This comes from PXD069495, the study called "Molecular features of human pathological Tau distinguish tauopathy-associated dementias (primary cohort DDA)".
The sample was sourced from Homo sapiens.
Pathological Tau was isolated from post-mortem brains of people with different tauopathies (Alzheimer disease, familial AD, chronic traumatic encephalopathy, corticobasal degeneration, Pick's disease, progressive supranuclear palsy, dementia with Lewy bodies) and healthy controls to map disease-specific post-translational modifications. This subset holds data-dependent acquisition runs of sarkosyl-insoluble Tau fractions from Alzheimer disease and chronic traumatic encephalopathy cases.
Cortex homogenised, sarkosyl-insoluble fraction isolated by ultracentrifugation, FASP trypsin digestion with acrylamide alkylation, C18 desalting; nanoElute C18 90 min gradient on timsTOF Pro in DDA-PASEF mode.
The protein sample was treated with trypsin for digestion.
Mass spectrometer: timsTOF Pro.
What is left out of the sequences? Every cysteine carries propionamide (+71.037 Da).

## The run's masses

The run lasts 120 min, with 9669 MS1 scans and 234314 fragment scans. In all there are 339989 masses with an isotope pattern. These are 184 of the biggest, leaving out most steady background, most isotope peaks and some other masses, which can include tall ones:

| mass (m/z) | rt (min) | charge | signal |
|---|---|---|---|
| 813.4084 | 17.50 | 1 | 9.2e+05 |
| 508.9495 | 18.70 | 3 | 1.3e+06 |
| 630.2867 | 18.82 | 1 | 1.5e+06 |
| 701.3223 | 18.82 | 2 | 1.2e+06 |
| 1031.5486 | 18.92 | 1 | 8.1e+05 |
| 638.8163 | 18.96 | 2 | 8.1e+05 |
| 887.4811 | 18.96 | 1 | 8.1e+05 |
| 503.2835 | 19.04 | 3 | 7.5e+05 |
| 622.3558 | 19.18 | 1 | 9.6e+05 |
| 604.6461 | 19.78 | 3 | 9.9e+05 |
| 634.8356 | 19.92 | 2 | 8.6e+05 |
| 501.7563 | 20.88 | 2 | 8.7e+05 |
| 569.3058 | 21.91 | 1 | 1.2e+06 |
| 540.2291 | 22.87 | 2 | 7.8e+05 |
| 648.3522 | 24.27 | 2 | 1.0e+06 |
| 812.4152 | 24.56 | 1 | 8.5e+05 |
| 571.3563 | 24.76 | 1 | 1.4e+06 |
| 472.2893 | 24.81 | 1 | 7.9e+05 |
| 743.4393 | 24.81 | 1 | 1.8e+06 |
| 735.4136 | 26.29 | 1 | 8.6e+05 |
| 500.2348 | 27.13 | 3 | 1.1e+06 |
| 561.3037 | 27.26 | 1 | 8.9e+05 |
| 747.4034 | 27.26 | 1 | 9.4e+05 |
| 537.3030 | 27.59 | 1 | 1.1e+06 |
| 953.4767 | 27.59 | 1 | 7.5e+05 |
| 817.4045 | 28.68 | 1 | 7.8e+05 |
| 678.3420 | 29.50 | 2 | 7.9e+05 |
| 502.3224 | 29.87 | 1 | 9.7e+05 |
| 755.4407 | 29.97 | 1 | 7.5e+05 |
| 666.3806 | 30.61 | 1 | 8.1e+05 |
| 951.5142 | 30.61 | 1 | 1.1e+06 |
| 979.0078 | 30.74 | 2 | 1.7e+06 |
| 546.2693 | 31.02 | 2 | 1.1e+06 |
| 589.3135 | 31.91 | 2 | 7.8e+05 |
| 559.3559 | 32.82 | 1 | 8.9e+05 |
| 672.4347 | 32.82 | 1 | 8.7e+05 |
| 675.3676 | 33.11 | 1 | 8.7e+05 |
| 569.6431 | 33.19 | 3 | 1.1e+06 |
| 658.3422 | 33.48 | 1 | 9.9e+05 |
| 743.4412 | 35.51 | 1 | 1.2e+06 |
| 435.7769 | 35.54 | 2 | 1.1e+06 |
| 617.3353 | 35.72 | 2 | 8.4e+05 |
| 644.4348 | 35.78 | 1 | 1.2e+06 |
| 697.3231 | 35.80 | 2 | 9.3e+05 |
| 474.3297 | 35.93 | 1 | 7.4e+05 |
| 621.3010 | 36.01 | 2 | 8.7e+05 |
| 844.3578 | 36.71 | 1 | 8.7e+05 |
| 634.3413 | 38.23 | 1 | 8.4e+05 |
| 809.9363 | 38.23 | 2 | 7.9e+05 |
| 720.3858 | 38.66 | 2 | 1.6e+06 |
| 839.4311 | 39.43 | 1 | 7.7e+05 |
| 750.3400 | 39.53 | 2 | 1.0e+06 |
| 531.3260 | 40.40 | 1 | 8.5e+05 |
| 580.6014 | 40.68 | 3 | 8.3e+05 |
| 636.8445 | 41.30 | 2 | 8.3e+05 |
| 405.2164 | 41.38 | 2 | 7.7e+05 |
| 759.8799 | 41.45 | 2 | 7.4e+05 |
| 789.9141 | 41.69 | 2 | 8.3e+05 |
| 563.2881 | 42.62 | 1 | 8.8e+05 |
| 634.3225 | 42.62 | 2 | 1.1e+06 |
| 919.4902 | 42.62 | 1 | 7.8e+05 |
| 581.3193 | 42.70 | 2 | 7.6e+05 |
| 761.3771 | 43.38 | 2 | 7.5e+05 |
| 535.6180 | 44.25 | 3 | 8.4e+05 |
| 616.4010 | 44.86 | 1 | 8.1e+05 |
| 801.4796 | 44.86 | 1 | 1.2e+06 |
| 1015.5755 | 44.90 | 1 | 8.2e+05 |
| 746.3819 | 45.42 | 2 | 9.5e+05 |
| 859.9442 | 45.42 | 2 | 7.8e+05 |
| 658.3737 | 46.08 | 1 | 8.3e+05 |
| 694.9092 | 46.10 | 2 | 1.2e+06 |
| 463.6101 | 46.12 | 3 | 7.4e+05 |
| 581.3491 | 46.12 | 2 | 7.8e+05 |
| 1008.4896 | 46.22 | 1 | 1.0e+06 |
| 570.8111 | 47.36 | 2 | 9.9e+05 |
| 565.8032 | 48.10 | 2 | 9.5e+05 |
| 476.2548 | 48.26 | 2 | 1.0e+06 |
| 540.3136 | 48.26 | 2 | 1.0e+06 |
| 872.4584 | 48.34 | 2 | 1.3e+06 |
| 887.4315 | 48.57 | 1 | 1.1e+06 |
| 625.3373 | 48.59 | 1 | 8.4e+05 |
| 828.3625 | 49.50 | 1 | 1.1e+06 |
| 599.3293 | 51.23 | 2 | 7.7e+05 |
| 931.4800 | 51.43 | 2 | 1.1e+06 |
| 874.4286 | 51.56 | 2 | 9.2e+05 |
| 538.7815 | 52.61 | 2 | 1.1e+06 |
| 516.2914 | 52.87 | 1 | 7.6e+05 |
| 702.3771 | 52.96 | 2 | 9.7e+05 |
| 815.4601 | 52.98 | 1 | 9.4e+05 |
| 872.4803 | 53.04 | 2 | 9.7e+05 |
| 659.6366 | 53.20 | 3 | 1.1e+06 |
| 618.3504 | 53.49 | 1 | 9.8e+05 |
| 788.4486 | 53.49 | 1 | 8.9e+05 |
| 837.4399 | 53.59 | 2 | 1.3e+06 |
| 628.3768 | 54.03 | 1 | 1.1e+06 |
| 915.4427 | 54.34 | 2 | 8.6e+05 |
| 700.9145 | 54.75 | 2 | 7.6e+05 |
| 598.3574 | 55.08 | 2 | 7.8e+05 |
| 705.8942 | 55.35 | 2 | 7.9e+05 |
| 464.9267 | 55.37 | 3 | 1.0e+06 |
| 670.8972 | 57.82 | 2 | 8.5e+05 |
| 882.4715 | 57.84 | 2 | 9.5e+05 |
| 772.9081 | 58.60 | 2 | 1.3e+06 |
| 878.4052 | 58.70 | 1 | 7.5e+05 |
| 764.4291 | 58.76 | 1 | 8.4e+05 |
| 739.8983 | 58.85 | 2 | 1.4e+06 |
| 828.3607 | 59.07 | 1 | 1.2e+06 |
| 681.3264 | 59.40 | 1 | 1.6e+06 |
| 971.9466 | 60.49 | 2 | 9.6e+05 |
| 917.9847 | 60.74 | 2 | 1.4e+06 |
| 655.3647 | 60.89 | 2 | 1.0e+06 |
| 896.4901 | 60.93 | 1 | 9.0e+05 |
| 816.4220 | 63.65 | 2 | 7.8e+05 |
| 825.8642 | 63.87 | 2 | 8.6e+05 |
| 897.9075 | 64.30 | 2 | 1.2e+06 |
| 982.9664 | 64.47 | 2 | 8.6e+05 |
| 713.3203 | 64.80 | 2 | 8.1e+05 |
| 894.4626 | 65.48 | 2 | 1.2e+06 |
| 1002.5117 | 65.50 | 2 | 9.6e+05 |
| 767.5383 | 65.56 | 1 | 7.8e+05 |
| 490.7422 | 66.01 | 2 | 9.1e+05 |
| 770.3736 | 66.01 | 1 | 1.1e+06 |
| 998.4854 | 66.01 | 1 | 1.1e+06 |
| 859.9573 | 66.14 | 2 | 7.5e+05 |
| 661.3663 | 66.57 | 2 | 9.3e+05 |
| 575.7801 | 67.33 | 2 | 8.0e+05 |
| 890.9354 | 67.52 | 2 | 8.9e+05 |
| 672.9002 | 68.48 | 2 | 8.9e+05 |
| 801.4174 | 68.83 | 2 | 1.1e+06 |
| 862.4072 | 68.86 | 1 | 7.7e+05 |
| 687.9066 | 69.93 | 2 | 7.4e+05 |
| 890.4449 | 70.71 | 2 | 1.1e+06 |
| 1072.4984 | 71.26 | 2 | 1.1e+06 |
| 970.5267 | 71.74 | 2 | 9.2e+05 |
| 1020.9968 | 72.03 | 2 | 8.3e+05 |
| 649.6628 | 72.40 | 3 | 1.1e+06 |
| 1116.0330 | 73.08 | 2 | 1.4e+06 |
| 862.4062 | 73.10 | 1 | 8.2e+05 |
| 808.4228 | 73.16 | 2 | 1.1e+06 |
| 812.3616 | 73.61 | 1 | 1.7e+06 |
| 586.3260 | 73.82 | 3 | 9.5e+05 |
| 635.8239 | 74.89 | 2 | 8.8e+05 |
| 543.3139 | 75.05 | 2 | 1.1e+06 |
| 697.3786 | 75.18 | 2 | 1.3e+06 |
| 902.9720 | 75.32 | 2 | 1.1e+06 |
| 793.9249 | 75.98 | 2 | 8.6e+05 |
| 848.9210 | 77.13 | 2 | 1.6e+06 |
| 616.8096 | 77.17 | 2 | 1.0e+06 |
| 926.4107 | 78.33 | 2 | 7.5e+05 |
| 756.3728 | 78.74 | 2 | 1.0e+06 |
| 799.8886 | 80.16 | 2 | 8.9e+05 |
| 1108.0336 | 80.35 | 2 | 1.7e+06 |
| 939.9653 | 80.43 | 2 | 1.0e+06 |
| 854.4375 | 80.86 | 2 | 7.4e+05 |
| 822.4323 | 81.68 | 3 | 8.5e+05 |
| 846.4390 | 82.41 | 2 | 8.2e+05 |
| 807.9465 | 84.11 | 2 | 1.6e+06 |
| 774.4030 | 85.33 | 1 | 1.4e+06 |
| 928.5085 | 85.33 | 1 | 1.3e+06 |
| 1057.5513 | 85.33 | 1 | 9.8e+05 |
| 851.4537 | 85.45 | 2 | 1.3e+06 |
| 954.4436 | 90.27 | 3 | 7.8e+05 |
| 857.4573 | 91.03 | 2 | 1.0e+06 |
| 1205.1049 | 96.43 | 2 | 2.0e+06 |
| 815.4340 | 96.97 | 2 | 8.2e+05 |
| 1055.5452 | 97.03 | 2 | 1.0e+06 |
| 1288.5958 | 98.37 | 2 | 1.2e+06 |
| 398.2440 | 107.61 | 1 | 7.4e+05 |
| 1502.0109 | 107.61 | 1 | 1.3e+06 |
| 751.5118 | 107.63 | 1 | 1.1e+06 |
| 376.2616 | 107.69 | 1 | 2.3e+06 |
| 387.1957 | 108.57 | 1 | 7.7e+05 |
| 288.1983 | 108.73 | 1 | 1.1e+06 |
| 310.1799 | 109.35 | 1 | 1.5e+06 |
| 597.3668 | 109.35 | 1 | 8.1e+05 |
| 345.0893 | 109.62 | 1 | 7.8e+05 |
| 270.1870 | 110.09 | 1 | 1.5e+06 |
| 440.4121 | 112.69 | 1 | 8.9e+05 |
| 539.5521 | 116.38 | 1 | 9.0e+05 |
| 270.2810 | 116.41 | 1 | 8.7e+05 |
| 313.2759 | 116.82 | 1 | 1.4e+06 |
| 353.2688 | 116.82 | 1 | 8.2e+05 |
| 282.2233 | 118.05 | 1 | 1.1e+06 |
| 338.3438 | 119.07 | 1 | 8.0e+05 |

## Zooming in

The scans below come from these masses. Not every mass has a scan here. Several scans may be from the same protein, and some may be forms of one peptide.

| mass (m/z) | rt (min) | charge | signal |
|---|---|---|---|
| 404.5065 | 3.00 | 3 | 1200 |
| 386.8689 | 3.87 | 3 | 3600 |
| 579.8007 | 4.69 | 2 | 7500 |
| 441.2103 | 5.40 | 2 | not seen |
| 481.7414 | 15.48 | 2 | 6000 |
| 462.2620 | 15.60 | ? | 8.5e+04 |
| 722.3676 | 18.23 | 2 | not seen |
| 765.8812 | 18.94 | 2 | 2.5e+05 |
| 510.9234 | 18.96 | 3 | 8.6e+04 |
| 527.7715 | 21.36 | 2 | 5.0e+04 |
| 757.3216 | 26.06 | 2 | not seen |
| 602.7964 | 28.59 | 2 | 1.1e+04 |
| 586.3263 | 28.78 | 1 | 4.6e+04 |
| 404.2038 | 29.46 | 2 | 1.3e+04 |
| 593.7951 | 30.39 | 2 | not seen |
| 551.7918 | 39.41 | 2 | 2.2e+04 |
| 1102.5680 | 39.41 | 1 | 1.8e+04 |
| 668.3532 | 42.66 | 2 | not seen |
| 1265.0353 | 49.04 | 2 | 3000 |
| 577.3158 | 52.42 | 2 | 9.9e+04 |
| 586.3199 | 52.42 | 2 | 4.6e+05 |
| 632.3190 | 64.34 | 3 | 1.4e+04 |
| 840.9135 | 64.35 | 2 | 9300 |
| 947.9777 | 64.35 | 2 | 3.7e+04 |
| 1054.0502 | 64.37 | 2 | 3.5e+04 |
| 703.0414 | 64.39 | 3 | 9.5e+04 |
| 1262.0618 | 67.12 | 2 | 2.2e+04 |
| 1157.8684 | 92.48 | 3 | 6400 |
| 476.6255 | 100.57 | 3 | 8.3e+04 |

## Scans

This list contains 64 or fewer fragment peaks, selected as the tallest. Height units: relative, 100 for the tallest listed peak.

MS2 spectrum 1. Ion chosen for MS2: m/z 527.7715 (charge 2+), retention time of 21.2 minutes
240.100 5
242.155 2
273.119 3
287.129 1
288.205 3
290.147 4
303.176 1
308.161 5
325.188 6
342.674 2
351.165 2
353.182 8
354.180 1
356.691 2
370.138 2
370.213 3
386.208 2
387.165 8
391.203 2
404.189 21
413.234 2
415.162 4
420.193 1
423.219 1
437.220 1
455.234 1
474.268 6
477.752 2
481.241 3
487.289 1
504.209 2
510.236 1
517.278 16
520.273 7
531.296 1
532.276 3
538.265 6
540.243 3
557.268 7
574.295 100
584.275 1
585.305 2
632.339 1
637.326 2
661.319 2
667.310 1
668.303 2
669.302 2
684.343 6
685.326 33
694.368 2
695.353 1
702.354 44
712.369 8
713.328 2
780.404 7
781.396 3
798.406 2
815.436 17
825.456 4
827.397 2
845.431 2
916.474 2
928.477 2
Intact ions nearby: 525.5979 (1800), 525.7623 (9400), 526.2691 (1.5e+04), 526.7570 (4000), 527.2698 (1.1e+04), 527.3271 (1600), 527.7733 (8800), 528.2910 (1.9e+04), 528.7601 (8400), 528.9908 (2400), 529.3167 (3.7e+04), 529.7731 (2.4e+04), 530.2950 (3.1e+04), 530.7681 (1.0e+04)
Candidates:
1. (pyro)-EQLQGLNDR (confidence 0.75)
Protein: Neurofilament medium polypeptide (NEFM, P07197) (or a close relative), if the peptide is right
Peak labels: 290.15 y2, 404.19 y3, 517.28 y4, 574.30 y5, 702.35 y6, 815.44 y7, 240.10 b2, 353.18 b3, 481.24 b4, 538.27 b5, 273.12 y2-17, 387.17 y3-17, 557.27 y5-17, 684.34 y6-18, 685.33 y6-17, 342.67 y6-18^2, 798.41 y7-17, 325.19 a3

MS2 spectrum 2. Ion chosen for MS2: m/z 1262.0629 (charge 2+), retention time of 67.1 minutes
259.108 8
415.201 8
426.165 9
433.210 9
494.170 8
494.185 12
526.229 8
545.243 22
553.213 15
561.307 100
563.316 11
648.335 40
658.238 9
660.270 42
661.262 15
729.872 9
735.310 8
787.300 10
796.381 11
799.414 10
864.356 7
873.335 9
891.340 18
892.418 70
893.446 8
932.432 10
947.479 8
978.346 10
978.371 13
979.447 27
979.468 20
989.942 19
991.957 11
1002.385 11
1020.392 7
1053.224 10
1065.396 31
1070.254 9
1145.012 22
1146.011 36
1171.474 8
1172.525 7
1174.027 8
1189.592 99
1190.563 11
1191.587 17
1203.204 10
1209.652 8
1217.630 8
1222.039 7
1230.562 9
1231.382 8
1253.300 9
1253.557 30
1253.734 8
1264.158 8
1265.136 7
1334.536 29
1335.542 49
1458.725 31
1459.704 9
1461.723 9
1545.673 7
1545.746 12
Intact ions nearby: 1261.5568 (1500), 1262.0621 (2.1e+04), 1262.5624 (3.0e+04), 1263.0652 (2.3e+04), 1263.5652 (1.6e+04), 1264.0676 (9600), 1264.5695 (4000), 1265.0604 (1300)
Candidates: no peptide assigned

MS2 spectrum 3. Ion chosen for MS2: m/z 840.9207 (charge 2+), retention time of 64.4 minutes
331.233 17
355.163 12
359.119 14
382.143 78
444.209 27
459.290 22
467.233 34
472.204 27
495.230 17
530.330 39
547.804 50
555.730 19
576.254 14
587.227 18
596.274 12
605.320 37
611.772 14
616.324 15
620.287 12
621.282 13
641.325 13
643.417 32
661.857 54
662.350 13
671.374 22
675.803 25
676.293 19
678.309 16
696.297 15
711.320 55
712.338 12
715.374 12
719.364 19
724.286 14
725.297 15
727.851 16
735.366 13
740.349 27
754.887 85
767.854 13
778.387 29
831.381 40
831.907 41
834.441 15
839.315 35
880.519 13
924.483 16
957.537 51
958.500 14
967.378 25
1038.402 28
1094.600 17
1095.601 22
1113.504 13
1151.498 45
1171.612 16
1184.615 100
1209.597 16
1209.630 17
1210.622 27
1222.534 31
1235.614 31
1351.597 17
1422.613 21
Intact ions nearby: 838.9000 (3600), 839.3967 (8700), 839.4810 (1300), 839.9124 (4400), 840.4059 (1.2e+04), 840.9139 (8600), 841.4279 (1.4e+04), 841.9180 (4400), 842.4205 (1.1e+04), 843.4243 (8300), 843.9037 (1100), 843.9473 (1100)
Candidates:
1. GDADIDHDQALAQAIK (confidence 0.99)
Protein: Band 4.1-like protein 3 (EPB41L3, Q9Y2J2)
Peak labels: 331.23 y3, 459.29 y4, 530.33 y5, 643.42 y6, 957.54 y9, 1094.60 y10, 547.80 y10^2, 1209.63 y11, 605.32 y11^2, 661.86 y12^2, 719.36 y13^2, 754.89 y14^2, 359.12 b4, 472.20 b5, 587.23 b6, 724.29 b7, 839.32 b8, 967.38 b9, 1038.40 b10, 1151.50 b11, 576.25 b11^2, 1222.53 b12, 611.77 b12^2, 675.80 b13^2, 711.32 b14^2, 767.85 b15^2, 444.21 a5, 696.30 a7, 831.91 prec-18^2, 1095.60 y10 iso1

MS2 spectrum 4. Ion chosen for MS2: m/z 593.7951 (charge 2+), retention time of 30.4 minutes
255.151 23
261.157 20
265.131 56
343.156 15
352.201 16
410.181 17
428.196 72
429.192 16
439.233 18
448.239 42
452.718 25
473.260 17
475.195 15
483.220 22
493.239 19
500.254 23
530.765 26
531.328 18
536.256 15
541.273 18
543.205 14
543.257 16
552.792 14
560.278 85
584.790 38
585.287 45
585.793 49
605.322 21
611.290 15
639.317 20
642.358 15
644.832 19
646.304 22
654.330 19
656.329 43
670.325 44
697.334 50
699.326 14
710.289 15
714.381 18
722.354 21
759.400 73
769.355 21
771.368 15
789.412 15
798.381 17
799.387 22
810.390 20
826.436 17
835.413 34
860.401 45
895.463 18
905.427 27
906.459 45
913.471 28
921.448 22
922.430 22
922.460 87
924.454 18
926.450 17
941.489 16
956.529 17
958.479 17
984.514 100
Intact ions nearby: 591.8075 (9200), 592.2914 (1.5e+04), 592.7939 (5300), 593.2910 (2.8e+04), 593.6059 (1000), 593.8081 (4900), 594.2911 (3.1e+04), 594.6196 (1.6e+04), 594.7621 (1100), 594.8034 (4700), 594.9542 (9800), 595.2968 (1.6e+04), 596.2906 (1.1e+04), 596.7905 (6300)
Candidates:
1. (fo)-VHYLEQQNK (confidence 0.35)
Protein: Neurofilament medium polypeptide (NEFM, P07197), if the peptide is right
Peak labels: 261.16 y2, 646.30 y5, 759.40 y6, 922.46 y7, 265.13 b2, 428.20 b3, 541.27 b4, 670.33 b5, 798.38 b6, 926.45 b7, 500.25 y4-17, 905.43 y7-17, 410.18 b3-18, 584.79 prec-18^2, 585.29 prec-17^2, 543.26 internal HYLE, 585.79 prec-17^2 iso1

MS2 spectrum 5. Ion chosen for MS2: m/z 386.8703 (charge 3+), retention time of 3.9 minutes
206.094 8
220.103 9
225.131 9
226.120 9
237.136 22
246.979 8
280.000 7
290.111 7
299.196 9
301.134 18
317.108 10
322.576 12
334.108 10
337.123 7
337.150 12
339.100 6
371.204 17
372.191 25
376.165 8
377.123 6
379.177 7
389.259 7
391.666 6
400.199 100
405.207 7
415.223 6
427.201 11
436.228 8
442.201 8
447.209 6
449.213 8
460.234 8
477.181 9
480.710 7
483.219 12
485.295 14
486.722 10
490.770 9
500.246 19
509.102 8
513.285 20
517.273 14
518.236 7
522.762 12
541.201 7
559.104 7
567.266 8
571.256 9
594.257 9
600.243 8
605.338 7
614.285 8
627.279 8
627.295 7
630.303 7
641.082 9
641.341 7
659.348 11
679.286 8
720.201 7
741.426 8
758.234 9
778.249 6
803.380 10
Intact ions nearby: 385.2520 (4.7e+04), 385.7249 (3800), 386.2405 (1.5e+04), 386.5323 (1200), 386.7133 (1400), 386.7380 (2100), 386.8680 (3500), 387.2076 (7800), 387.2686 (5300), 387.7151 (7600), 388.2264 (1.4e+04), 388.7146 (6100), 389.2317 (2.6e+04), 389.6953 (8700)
Candidates:
1. VHYLEQQNK (confidence 0.98)
Protein: Neurofilament medium polypeptide (NEFM, P07197)
Peak labels: 517.27 y4, 237.14 b2, 400.20 b3, 513.29 b4, 372.19 y3-17, 500.25 y4-17, 371.20 y6-18^2

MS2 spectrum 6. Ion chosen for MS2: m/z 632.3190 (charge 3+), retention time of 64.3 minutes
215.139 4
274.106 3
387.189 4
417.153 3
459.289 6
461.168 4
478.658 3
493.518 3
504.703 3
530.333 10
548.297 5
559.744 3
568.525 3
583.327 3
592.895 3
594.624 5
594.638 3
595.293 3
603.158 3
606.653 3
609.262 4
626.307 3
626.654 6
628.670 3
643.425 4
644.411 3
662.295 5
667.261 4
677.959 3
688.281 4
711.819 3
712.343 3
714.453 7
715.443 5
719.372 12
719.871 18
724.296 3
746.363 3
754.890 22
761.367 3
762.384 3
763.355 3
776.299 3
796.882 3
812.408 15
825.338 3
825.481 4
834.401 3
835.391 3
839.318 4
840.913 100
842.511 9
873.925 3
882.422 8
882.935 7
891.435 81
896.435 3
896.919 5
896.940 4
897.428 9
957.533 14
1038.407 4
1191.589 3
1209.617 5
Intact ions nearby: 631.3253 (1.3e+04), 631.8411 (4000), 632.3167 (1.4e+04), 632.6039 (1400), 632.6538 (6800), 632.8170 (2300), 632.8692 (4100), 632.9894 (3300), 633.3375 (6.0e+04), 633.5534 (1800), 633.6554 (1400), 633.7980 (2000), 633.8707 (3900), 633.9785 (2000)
Relative to scan 3, this peptide measures about 214.11 Da heavier. Recurring here: that scan's y4, y5, y6, y9, y11, y13^2 and y14^2.
Candidates:
1. ITGDADIDHDQALAQAIK (confidence 0.99)
Protein: Band 4.1-like protein 3 (EPB41L3, Q9Y2J2)
Peak labels: 459.29 y4, 530.33 y5, 643.43 y6, 714.45 y7, 842.51 y8, 957.53 y9, 1209.62 y11, 719.37 y13^2, 754.89 y14^2, 812.41 y15^2, 840.91 y16^2, 891.44 y17^2, 594.62 y17^3, 215.14 b2, 387.19 b4, 825.48 y8-17, 746.36 y14-17^2, 882.42 y17-18^2, 882.94 y17-17^2, 626.31 prec-18^3, 626.65 prec-17^3, 274.11 internal TGD, 719.87 y13^2 iso1

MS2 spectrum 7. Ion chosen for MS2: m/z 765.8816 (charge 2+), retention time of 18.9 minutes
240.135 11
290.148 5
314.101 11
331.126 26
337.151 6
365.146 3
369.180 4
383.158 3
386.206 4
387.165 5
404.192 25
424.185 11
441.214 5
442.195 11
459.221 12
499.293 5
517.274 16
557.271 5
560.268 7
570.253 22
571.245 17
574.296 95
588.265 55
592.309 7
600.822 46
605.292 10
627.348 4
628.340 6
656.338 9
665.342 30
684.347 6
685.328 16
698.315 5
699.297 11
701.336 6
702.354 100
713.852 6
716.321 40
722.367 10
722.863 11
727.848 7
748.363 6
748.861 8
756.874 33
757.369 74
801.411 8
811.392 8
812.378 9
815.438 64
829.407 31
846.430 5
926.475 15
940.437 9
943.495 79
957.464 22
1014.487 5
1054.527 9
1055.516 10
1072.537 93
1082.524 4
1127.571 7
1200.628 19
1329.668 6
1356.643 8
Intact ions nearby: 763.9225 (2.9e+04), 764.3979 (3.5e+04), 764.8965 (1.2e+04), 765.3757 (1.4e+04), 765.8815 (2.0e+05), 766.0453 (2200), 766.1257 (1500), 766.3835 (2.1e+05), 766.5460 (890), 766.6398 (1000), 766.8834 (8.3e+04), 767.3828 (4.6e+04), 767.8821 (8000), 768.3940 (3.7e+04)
Candidates:
1. SNEKEQLQGLNDR (confidence 0.99)
Protein: Neurofilament medium polypeptide (NEFM, P07197)
Peak labels: 290.15 y2, 404.19 y3, 517.27 y4, 574.30 y5, 702.35 y6, 815.44 y7, 943.50 y8, 1072.54 y9, 1200.63 y10, 600.82 y10^2, 1329.67 y11, 665.34 y11^2, 722.37 y12^2, 331.13 b3, 459.22 b4, 588.27 b5, 716.32 b6, 829.41 b7, 957.46 b8, 1014.49 b9, 1127.57 b10, 1356.64 b12, 387.17 y3-17, 557.27 y5-17, 684.35 y6-18, 685.33 y6-17, 926.48 y8-17, 1054.53 y9-18, 1055.52 y9-17, 592.31 y10-17^2, 656.34 y11-18^2, 713.85 y12-17^2, 314.10 b3-17, 441.21 b4-18, 442.20 b4-17, 570.25 b5-18, 698.32 b6-18, 699.30 b6-17, 811.39 b7-18, 812.38 b7-17, 940.44 b8-17, 560.27 a5, 801.41 a7, 756.87 prec-18^2, 757.37 prec-17^2, 386.21 internal KEQ, 722.86 y12^2 iso1

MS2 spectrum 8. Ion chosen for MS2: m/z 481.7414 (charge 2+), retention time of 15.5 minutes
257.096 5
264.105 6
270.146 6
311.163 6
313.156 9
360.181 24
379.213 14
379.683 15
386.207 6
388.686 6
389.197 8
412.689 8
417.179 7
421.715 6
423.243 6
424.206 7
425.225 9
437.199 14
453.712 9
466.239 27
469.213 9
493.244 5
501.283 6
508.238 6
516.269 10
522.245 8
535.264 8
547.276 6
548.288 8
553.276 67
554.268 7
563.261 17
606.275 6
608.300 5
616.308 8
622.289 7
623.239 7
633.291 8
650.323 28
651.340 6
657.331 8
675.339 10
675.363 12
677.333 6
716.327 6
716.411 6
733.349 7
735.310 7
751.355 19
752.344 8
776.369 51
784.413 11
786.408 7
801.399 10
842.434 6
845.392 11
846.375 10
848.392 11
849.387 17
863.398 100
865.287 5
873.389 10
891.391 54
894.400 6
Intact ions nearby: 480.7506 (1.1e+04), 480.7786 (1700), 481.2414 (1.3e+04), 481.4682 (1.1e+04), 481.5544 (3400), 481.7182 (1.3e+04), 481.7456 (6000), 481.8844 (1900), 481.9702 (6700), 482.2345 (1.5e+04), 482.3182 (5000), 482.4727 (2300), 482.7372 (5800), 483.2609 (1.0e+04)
Candidates:
1. VSGS(-h2o)PSSGFR (confidence 0.90)
Protein: Neurofilament medium polypeptide (NEFM, P07197)
Peak labels: 379.21 y3, 466.24 y4, 553.28 y5, 650.32 y6, 360.18 y7^2, 776.37 y8, 388.69 y8^2, 863.40 y9, 313.16 b4, 535.26 y5-18, 633.29 y6-17, 379.68 y8-18^2, 845.39 y9-18, 846.38 y9-17

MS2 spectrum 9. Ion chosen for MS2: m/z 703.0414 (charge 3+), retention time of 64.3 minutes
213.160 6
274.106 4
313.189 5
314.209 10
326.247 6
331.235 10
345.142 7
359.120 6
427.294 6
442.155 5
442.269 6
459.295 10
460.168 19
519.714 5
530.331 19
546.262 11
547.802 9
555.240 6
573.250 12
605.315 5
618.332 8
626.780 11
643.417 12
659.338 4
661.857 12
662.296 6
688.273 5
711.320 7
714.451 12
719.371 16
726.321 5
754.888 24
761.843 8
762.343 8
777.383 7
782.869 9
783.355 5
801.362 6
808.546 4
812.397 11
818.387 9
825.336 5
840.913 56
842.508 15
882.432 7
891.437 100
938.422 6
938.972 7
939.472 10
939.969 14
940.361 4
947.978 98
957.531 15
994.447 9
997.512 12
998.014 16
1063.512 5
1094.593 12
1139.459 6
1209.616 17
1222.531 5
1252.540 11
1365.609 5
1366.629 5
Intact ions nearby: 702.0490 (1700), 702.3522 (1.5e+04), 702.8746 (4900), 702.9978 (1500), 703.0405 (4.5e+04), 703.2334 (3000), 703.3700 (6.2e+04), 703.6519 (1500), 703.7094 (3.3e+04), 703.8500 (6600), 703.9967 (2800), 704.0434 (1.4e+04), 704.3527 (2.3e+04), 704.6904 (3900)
Relative to scan 6, the neutral mass is about 212.17 Da heavier. The peaks in common include scan 6's y8, y9, y11, y13^2, y14^2, y15^2, y16^2 and y17^2.
Candidates:
1. IVITGDADIDHDQALAQAIK (confidence 0.99)
Protein: Band 4.1-like protein 3 (EPB41L3, Q9Y2J2)
Peak labels: 331.24 y3, 459.30 y4, 530.33 y5, 643.42 y6, 714.45 y7, 842.51 y8, 957.53 y9, 1094.59 y10, 547.80 y10^2, 1209.62 y11, 605.32 y11^2, 661.86 y12^2, 719.37 y13^2, 754.89 y14^2, 812.40 y15^2, 840.91 y16^2, 891.44 y17^2, 947.98 y18^2, 997.51 y19^2, 213.16 b2, 326.25 b3, 427.29 b4, 314.21 y3-17, 442.27 y4-17, 882.43 y17-18^2, 938.97 y18-18^2, 939.47 y18-17^2, 313.19 internal QAL, 345.14 internal TGDA, 359.12 internal GDAD, 939.97 y18-17^2 iso1, 998.01 y19^2 iso1

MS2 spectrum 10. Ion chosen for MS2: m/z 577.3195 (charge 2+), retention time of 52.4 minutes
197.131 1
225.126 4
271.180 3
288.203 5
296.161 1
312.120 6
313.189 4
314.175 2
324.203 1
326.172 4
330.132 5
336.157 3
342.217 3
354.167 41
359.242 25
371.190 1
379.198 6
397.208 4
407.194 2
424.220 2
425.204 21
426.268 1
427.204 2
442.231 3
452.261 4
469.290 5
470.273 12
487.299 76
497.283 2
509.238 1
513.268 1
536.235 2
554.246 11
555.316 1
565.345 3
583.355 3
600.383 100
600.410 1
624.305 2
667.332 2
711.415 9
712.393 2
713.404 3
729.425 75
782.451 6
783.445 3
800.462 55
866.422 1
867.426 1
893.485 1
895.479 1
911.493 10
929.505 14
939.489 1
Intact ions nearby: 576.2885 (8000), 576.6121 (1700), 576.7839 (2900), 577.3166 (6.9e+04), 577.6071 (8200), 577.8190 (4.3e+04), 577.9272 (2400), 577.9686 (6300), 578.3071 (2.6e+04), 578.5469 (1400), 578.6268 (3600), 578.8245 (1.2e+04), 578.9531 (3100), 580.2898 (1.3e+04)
Candidates:
1. (pyro)-EIEAEIQALR (confidence 0.75)
Protein: Neurofilament medium polypeptide (NEFM, P07197), if the peptide is right
Peak labels: 288.20 y2, 359.24 y3, 487.30 y4, 600.38 y5, 729.43 y6, 800.46 y7, 929.51 y8, 225.13 b2, 354.17 b3, 425.20 b4, 554.25 b5, 667.33 b6, 866.42 b8, 271.18 y2-17, 342.22 y3-17, 469.29 y4-18, 470.27 y4-17, 583.36 y5-17, 711.42 y6-18, 712.39 y6-17, 782.45 y7-18, 911.49 y8-18, 336.16 b3-18, 407.19 b4-18, 536.24 b5-18, 197.13 a2, 326.17 a3, 397.21 a4, 312.12 internal EAE-18, 313.19 internal IQA, 330.13 internal EAE, 371.19 internal EIQ, 426.27 internal IQAL, 442.23 internal AEIQ

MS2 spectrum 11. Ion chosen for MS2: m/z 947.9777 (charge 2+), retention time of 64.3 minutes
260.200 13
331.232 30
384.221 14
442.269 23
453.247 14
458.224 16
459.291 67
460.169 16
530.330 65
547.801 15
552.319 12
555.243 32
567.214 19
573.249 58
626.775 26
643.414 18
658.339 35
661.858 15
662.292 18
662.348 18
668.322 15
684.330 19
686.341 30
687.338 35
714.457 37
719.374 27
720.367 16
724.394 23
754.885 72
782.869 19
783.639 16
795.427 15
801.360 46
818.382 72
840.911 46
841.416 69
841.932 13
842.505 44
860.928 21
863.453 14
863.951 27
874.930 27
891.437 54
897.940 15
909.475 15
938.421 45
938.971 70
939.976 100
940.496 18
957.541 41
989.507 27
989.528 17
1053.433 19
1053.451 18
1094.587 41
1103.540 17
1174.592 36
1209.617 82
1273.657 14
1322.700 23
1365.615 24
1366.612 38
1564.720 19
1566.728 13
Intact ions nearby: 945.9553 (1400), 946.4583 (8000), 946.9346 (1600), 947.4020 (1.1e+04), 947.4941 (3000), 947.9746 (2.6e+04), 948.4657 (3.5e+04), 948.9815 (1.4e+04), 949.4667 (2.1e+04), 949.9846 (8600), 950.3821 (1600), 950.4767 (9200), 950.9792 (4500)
Same neutral mass as scan 6, at another charge and at about the same time. The peaks in common include scan 6's y7, y8, y9, y11, y13^2, y14^2, y16^2 and y17^2.
Candidates:
1. ITGDADIDHDQALAQAIK (confidence 0.99)
Protein: Band 4.1-like protein 3 (EPB41L3, Q9Y2J2)
Peak labels: 260.20 y2, 331.23 y3, 459.29 y4, 530.33 y5, 643.41 y6, 714.46 y7, 842.51 y8, 957.54 y9, 1094.59 y10, 547.80 y10^2, 1209.62 y11, 1322.70 y12, 661.86 y12^2, 719.37 y13^2, 754.89 y14^2, 840.91 y16^2, 891.44 y17^2, 458.22 b5, 573.25 b6, 686.34 b7, 801.36 b8, 938.42 b9, 1053.45 b10, 626.78 b12^2, 1365.62 b13, 1564.72 b15, 782.87 b15^2, 818.38 b16^2, 874.93 b17^2, 442.27 y4-17, 940.50 y9-17, 555.24 b6-18, 668.32 b7-18, 658.34 a7, 938.97 prec-18^2, 384.22 internal QALA, 841.42 y16^2 iso1, 1366.61 b13 iso1

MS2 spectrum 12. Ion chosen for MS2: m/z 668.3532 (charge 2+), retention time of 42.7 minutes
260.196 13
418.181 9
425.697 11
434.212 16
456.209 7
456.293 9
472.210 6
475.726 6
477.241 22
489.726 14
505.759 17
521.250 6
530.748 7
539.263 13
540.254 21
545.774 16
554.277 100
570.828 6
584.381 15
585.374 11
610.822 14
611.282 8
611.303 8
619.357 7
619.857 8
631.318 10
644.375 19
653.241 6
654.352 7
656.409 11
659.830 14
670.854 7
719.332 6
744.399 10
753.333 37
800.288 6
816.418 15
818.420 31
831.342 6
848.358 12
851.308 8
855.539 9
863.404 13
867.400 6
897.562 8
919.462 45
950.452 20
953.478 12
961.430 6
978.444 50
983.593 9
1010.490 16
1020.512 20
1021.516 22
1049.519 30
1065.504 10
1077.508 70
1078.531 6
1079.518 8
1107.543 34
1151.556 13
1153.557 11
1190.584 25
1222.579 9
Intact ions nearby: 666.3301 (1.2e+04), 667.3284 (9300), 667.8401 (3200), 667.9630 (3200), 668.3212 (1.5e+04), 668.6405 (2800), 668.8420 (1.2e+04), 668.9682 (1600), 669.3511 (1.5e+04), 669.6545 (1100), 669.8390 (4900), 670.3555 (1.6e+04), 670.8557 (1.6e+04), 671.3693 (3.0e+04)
Candidates:
1. IAMTTCEQIVR (confidence 0.90)
Protein: CCR4-NOT transcription complex subunit 1 (CNOT1, A5YKK6)
Peak labels: 644.38 y5, 818.42 y6, 919.46 y7, 1020.51 y8, 1151.56 y9, 1222.58 y10, 659.83 prec-17^2, 1021.52 y8 iso1

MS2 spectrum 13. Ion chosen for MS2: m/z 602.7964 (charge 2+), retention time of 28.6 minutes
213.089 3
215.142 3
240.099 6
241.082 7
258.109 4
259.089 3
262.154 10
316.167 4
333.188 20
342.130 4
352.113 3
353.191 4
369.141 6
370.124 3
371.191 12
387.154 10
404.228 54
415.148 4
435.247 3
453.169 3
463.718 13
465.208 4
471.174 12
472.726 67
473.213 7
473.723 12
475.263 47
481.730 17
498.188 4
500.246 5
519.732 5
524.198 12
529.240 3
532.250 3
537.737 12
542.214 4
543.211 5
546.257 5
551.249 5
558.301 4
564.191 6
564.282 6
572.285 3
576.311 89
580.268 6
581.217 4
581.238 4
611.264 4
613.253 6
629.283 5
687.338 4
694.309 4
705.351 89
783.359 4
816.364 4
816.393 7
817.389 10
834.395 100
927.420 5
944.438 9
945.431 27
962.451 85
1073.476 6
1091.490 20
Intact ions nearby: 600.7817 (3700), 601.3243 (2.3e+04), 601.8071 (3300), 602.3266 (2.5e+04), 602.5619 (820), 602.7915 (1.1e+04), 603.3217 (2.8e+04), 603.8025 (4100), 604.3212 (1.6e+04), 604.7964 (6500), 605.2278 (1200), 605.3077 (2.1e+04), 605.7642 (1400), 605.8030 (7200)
Candidates:
1. LEQEETAAASR (confidence 0.99)
Protein: Band 4.1-like protein 3 (EPB41L3, Q9Y2J2)
Peak labels: 262.15 y2, 333.19 y3, 404.23 y4, 475.26 y5, 576.31 y6, 705.35 y7, 834.40 y8, 962.45 y9, 481.73 y9^2, 1091.49 y10, 546.26 y10^2, 371.19 b3, 629.28 b5, 316.17 y3-17, 558.30 y6-18, 687.34 y7-18, 816.39 y8-18, 944.44 y9-18, 945.43 y9-17, 472.73 y9-18^2, 473.21 y9-17^2, 1073.48 y10-18, 537.74 y10-17^2, 611.26 b5-18, 783.36 b7-18, 215.14 a2, 240.10 internal EQ-18, 258.11 internal EQ, 369.14 internal EQE-18, 387.15 internal EQE

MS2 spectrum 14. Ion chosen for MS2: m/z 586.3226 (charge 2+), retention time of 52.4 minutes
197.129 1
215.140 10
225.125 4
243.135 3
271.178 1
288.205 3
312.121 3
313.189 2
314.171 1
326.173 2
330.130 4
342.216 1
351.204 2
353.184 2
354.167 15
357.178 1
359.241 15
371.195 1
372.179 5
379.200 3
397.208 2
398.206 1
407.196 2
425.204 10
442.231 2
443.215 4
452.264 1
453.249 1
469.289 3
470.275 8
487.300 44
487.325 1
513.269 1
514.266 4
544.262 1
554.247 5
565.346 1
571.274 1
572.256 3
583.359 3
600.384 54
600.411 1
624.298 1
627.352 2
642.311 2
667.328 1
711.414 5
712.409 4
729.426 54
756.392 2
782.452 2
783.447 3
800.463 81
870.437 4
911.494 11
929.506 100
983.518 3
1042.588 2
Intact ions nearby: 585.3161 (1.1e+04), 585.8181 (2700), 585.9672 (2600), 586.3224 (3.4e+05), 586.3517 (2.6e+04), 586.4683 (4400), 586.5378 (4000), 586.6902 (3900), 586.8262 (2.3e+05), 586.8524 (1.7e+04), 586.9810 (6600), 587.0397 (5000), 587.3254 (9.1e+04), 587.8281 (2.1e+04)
Candidates:
1. EIEAEIQALR (confidence 0.99)
Protein: Neurofilament medium polypeptide (NEFM, P07197)
Peak labels: 288.21 y2, 359.24 y3, 487.30 y4, 600.38 y5, 729.43 y6, 800.46 y7, 929.51 y8, 1042.59 y9, 243.14 b2, 372.18 b3, 443.22 b4, 572.26 b5, 271.18 y2-17, 342.22 y3-17, 469.29 y4-18, 470.28 y4-17, 583.36 y5-17, 711.41 y6-18, 782.45 y7-18, 911.49 y8-18, 225.13 b2-18, 354.17 b3-18, 425.20 b4-18, 554.25 b5-18, 667.33 b6-18, 215.14 a2, 544.26 a5, 312.12 internal EAE-18, 313.19 internal IQA, 314.17 internal IEA, 330.13 internal EAE, 353.18 internal EIQ-18, 371.20 internal EIQ, 442.23 internal AEIQ

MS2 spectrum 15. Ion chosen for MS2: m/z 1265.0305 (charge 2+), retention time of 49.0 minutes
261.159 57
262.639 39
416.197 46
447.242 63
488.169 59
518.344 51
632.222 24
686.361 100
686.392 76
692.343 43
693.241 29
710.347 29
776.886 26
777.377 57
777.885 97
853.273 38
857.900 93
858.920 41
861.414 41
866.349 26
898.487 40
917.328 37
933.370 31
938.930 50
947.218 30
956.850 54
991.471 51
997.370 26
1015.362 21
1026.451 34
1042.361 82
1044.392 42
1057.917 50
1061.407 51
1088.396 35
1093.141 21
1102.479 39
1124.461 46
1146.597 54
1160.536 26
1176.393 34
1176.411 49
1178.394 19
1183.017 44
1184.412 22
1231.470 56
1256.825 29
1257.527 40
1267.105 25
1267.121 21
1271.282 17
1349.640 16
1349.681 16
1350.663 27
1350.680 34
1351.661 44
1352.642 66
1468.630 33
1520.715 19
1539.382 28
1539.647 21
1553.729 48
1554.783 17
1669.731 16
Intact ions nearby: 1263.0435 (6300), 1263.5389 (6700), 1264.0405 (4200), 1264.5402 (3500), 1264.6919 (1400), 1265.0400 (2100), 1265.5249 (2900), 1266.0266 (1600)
Candidates:
1. QCLEDSDAGASNEYDSSPAAWNK (confidence 0.90)
Protein: ATP-dependent DNA helicase Q1 (RECQL, P46063)
Peak labels: 261.16 y2, 447.24 y3, 686.36 y6, 1468.63 y13, 1539.65 y14, 416.20 b3, 933.37 b8, 1061.41 b10, 1044.39 b10-17

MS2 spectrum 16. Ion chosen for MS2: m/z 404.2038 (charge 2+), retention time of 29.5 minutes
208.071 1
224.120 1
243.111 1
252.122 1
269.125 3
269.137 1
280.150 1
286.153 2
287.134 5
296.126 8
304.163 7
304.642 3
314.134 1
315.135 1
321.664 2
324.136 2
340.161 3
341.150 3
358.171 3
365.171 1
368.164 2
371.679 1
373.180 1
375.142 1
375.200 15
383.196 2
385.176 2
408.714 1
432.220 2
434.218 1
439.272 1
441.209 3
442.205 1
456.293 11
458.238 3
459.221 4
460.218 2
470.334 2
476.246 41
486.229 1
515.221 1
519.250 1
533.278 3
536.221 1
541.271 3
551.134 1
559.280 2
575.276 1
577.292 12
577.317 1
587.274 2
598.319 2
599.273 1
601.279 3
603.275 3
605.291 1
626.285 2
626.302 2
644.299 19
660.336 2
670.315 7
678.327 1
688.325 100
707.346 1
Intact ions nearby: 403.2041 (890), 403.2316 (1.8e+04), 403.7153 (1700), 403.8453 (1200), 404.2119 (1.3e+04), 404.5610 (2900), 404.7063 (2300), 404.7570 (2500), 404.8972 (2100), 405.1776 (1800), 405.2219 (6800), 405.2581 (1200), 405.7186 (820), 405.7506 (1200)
Candidates:
1. FVEGARE (confidence 0.65)
Protein: Carbamoyl-phosphate synthase [ammonia], mitochondrial (CPS1, P31327), if the peptide is right
Peak labels: 304.16 y2, 375.20 y3, 432.22 y4, 660.34 b6, 286.15 y2-18, 287.13 y2-17, 321.66 y6-18^2, 358.17 b3-18, 486.23 b5-18

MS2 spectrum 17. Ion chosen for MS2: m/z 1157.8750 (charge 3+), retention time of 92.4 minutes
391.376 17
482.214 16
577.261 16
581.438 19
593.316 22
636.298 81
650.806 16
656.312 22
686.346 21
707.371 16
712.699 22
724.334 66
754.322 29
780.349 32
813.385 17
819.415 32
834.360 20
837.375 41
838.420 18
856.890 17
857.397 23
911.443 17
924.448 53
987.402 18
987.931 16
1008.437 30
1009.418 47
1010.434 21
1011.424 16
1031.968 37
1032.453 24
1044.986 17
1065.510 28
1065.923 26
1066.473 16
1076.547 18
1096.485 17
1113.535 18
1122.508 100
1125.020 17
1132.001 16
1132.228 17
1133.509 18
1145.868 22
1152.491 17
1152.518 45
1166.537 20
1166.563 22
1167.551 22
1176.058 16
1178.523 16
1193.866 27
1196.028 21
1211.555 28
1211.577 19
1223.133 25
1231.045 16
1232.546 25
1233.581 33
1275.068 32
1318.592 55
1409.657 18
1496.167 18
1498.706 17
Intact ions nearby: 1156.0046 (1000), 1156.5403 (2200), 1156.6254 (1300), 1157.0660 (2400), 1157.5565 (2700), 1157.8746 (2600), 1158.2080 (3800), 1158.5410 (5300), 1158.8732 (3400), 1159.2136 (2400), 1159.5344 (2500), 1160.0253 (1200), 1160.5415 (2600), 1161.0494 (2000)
Candidates:
1. LAYSSAMLSSAESSLDFSQSSSLLN(deam)GGSGPGGDYK (confidence 0.85)
Protein: Neurofilament medium polypeptide (NEFM, P07197)
Peak labels: 636.30 y6, 780.35 y8, 837.38 y9, 1009.42 y11, 1122.51 y12, 1409.66 y15, 1231.05 y25^2, 1096.49 y33^3, 724.33 b7, 924.45 b9, 1211.56 b12, 1498.71 b15, 819.42 b8-18

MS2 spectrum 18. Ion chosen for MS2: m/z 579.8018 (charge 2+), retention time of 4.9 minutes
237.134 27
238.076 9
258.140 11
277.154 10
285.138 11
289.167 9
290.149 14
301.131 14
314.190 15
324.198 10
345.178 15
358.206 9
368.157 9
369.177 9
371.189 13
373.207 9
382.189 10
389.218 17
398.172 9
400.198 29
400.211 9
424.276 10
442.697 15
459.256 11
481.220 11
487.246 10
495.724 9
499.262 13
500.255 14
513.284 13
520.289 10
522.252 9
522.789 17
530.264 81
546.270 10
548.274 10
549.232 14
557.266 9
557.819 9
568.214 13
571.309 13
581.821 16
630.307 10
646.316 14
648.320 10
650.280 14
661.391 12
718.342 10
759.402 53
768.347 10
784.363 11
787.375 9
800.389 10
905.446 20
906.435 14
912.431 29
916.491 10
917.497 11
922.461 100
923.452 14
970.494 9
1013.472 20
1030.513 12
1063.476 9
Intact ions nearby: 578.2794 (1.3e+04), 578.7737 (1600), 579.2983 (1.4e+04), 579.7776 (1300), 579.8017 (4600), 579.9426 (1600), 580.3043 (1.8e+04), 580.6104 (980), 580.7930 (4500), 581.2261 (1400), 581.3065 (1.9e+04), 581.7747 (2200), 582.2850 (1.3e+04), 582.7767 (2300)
Same neutral mass as scan 5, in a different charge state. Shared peaks include that scan's b2, b3 and b4.
Candidates:
1. VHYLEQQNK (confidence 0.99)
Protein: Neurofilament medium polypeptide (NEFM, P07197)
Peak labels: 389.22 y3, 646.32 y5, 759.40 y6, 922.46 y7, 530.26 y8^2, 237.13 b2, 400.20 b3, 513.28 b4, 499.26 y4-18, 905.45 y7-17, 382.19 b3-18

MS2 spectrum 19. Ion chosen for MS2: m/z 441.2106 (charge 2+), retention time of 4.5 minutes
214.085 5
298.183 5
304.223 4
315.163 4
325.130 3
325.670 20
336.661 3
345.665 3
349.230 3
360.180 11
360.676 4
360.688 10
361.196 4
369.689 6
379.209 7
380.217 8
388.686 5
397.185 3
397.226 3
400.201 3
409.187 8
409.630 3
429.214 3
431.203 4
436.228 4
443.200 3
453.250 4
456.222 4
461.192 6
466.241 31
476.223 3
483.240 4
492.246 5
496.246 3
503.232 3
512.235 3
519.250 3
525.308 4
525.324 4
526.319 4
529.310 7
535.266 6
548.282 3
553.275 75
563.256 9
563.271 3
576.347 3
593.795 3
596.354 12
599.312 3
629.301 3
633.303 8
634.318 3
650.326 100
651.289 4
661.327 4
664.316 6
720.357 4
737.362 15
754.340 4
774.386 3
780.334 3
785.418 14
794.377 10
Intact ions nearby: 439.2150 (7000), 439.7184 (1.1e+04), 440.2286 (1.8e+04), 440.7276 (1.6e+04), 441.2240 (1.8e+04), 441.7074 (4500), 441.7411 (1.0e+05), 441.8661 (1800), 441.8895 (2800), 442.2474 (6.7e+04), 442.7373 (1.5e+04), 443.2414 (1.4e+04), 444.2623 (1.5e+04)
Against scan 8, the neutral mass is about 81.06 Da lighter. Shared peaks include scan 8's y3, y4, y5 and y6.
Candidates:
1. SGSPSSGFR (confidence 0.99)
Protein: Neurofilament medium polypeptide (NEFM, P07197)
Peak labels: 379.21 y3, 466.24 y4, 553.28 y5, 650.33 y6, 325.67 y6^2, 737.36 y7, 794.38 y8, 361.20 y3-18, 535.27 y5-18, 633.30 y6-17, 360.18 y7-18^2, 360.68 y7-17^2, 388.69 y8-18^2, 214.09 b3-18

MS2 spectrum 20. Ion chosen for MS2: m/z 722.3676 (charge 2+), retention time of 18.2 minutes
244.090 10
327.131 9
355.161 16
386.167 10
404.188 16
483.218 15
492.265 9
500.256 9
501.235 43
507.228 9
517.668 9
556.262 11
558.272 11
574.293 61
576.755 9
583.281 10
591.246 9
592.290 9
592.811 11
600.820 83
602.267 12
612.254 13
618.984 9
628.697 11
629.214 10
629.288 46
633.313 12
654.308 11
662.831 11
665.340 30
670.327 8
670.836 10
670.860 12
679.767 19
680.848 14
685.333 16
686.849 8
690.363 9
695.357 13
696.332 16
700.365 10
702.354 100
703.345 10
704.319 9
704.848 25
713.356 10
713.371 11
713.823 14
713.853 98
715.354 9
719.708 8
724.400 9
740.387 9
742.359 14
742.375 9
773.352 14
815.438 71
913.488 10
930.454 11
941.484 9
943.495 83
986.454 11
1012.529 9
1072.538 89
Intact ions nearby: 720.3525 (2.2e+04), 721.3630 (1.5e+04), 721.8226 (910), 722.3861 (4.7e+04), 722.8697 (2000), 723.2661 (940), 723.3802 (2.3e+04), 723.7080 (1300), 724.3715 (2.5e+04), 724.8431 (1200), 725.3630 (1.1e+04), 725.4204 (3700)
Against scan 7, the neutral mass is about 87.03 Da lighter. The peaks in common include scan 7's y3, y5, y6, y7, y8, y9, y10^2 and y11^2. Shifted by that mass: scan 7's b5 to 501.24 (b4 here), b6 to 629.29 (b5 here), b7 to 742.38 (b6 here).
Candidates:
1. NEKEQLQGLNDR (confidence 0.99)
Protein: Neurofilament medium polypeptide (NEFM, P07197) (or a close relative)
Peak labels: 404.19 y3, 574.29 y5, 702.35 y6, 815.44 y7, 943.50 y8, 1072.54 y9, 600.82 y10^2, 665.34 y11^2, 244.09 b2, 501.24 b4, 629.29 b5, 742.38 b6, 685.33 y6-17, 355.16 b3-17, 483.22 b4-18, 713.36 prec-18^2, 713.85 prec-17^2

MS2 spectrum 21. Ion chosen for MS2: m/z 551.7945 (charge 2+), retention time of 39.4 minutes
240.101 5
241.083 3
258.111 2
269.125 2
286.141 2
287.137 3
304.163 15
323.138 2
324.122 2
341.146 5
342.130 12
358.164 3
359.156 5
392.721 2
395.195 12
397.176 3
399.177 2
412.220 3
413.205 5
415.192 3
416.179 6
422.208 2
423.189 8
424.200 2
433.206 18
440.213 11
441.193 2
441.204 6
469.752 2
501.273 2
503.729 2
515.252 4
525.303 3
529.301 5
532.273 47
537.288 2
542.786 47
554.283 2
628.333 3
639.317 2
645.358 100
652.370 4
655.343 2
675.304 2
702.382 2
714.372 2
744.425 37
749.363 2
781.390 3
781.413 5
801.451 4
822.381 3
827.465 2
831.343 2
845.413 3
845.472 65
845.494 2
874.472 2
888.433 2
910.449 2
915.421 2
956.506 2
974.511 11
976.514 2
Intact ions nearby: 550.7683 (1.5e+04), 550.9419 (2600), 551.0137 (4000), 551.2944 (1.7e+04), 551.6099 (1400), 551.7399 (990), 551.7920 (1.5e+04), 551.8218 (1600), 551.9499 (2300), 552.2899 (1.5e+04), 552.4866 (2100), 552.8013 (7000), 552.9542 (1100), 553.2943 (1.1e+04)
Candidates:
1. QETVLVEER (confidence 0.99)
Protein: Band 4.1-like protein 3 (EPB41L3, Q9Y2J2)
Peak labels: 304.16 y2, 433.21 y3, 532.27 y4, 645.36 y5, 744.43 y6, 845.47 y7, 974.51 y8, 258.11 b2, 359.16 b3, 287.14 y2-17, 415.19 y3-18, 416.18 y3-17, 515.25 y4-17, 628.33 y5-17, 827.47 y7-18, 956.51 y8-18, 240.10 b2-18, 241.08 b2-17, 341.15 b3-18, 342.13 b3-17, 440.21 b4-18, 441.19 b4-17, 554.28 b5-17, 652.37 b6-18, 781.41 b7-18, 910.45 b8-18, 542.79 prec-18^2, 358.16 internal VEE

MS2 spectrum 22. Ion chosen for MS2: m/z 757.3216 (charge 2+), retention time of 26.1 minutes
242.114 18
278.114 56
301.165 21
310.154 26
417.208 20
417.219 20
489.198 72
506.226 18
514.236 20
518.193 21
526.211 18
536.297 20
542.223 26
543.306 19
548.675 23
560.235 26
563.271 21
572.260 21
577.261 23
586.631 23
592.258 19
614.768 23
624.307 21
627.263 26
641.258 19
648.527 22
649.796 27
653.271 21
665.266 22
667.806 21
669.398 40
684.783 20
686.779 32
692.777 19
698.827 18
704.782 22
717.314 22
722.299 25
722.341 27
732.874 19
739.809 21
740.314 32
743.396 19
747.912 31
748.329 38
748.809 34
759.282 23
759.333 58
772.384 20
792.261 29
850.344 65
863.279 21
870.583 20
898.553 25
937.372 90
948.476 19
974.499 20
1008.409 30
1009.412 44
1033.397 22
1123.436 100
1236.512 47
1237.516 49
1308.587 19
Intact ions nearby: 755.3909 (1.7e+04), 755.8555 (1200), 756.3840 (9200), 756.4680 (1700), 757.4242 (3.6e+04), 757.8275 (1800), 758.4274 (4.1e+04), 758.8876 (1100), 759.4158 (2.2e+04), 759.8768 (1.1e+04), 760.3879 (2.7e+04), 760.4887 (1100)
Candidates:
1. YNLDASEEEDSNK (confidence 0.99)
Protein: Zinc finger Ran-binding domain-containing protein 2 (ZRANB2, O95218)
Peak labels: 592.26 y5, 850.34 y7, 937.37 y8, 1008.41 y9, 1123.44 y10, 1236.51 y11, 278.11 b2, 506.23 b4, 577.26 b5, 489.20 b4-17, 560.24 b5-17, 1033.40 b9-18, 748.81 prec-17^2, 1237.52 y11 iso1

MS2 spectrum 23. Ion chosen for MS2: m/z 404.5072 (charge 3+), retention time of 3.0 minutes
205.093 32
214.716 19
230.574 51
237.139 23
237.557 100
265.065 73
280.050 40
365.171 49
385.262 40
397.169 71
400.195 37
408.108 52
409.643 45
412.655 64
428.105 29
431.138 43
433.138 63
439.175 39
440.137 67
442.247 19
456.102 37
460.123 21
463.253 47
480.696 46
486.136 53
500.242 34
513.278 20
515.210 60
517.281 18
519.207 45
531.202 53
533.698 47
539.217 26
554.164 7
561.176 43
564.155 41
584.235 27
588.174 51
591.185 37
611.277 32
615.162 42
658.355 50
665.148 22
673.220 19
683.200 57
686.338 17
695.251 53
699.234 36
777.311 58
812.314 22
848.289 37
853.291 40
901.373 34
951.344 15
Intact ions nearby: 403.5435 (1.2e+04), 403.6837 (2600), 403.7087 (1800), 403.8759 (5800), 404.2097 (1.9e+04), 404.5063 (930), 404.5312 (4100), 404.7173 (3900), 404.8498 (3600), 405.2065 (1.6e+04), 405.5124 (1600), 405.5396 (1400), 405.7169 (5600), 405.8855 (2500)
Candidates:
1. VHYLEQQNK with an iron(III) ion in place of three protons (+52.911 Da) (unlocalised) (confidence 0.40)
Protein: Neurofilament medium polypeptide (NEFM, P07197), if the peptide is right
Peak labels: 517.28 y4, 699.23 y5, 812.31 y6, 237.14 b2, 400.20 b3, 513.28 b4, 951.34 b7, 500.24 y4-17

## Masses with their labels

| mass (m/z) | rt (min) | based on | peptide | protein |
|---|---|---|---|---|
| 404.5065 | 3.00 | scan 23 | VHYLEQQNK plus an iron(III) ion in place of three protons (+52.911 Da), site not determined (only a guess) | NEFM, if the peptide is right |
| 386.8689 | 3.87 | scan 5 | VHYLEQQNK | NEFM |
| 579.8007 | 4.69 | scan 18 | VHYLEQQNK | NEFM |
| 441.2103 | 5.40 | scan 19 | SGSPSSGFR | NEFM |
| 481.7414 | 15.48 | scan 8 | VSGS(-h2o)PSSGFR | NEFM |
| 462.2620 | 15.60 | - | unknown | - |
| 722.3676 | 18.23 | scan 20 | NEKEQLQGLNDR | NEFM (or a close relative) |
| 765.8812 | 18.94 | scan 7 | SNEKEQLQGLNDR | NEFM |
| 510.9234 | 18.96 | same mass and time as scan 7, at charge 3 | SNEKEQLQGLNDR | NEFM |
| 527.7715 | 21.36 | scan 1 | (pyro)-EQLQGLNDR (uncertain) | NEFM (or a close relative), if the peptide is right |
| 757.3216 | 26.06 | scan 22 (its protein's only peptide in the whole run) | YNLDASEEEDSNK | ZRANB2 (rests on one peptide) |
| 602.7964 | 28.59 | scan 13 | LEQEETAAASR | EPB41L3 |
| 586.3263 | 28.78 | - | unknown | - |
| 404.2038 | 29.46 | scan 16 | FVEGARE (uncertain) | CPS1, if the peptide is right |
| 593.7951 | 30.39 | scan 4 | (fo)-VHYLEQQNK (only a guess) | NEFM, if the peptide is right |
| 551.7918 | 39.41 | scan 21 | QETVLVEER | EPB41L3 |
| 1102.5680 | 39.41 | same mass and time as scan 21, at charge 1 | QETVLVEER | EPB41L3 |
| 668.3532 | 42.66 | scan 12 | IAMTTCEQIVR | CNOT1 |
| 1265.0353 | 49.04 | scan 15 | QCLEDSDAGASNEYDSSPAAWNK | RECQL |
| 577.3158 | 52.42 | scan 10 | (pyro)-EIEAEIQALR (uncertain) | NEFM, if the peptide is right |
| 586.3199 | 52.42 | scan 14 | EIEAEIQALR | NEFM |
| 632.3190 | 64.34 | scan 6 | ITGDADIDHDQALAQAIK | EPB41L3 |
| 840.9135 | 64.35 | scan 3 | GDADIDHDQALAQAIK | EPB41L3 |
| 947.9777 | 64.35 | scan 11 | ITGDADIDHDQALAQAIK | EPB41L3 |
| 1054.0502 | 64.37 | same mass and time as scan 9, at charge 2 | IVITGDADIDHDQALAQAIK | EPB41L3 |
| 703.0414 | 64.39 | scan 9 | IVITGDADIDHDQALAQAIK | EPB41L3 |
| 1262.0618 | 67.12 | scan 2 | unknown | - |
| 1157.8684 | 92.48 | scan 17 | LAYSSAMLSSAESSLDFSQSSSLLN(deam)GGSGPGGDYK | NEFM |
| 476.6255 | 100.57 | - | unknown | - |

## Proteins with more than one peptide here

- Scans 3, 6, 9, 11, 13 and 21: 5 peptides of Band 4.1-like protein 3 (EPB41L3, Q9Y2J2). These scans cover residues 853-861, 914-924 and 1039-1058 of its 1087 residues.
- Scans 5, 7, 8, 14, 17, 18, 19 and 20: 7 peptides of Neurofilament medium polypeptide (NEFM, P07197). These scans cover residues 27-36, 61-95, 99-111 and 119-137 of its 916 residues. 1 of the peptides could also come from a close relative. Scans 1, 4, 10 and 23 may belong here too.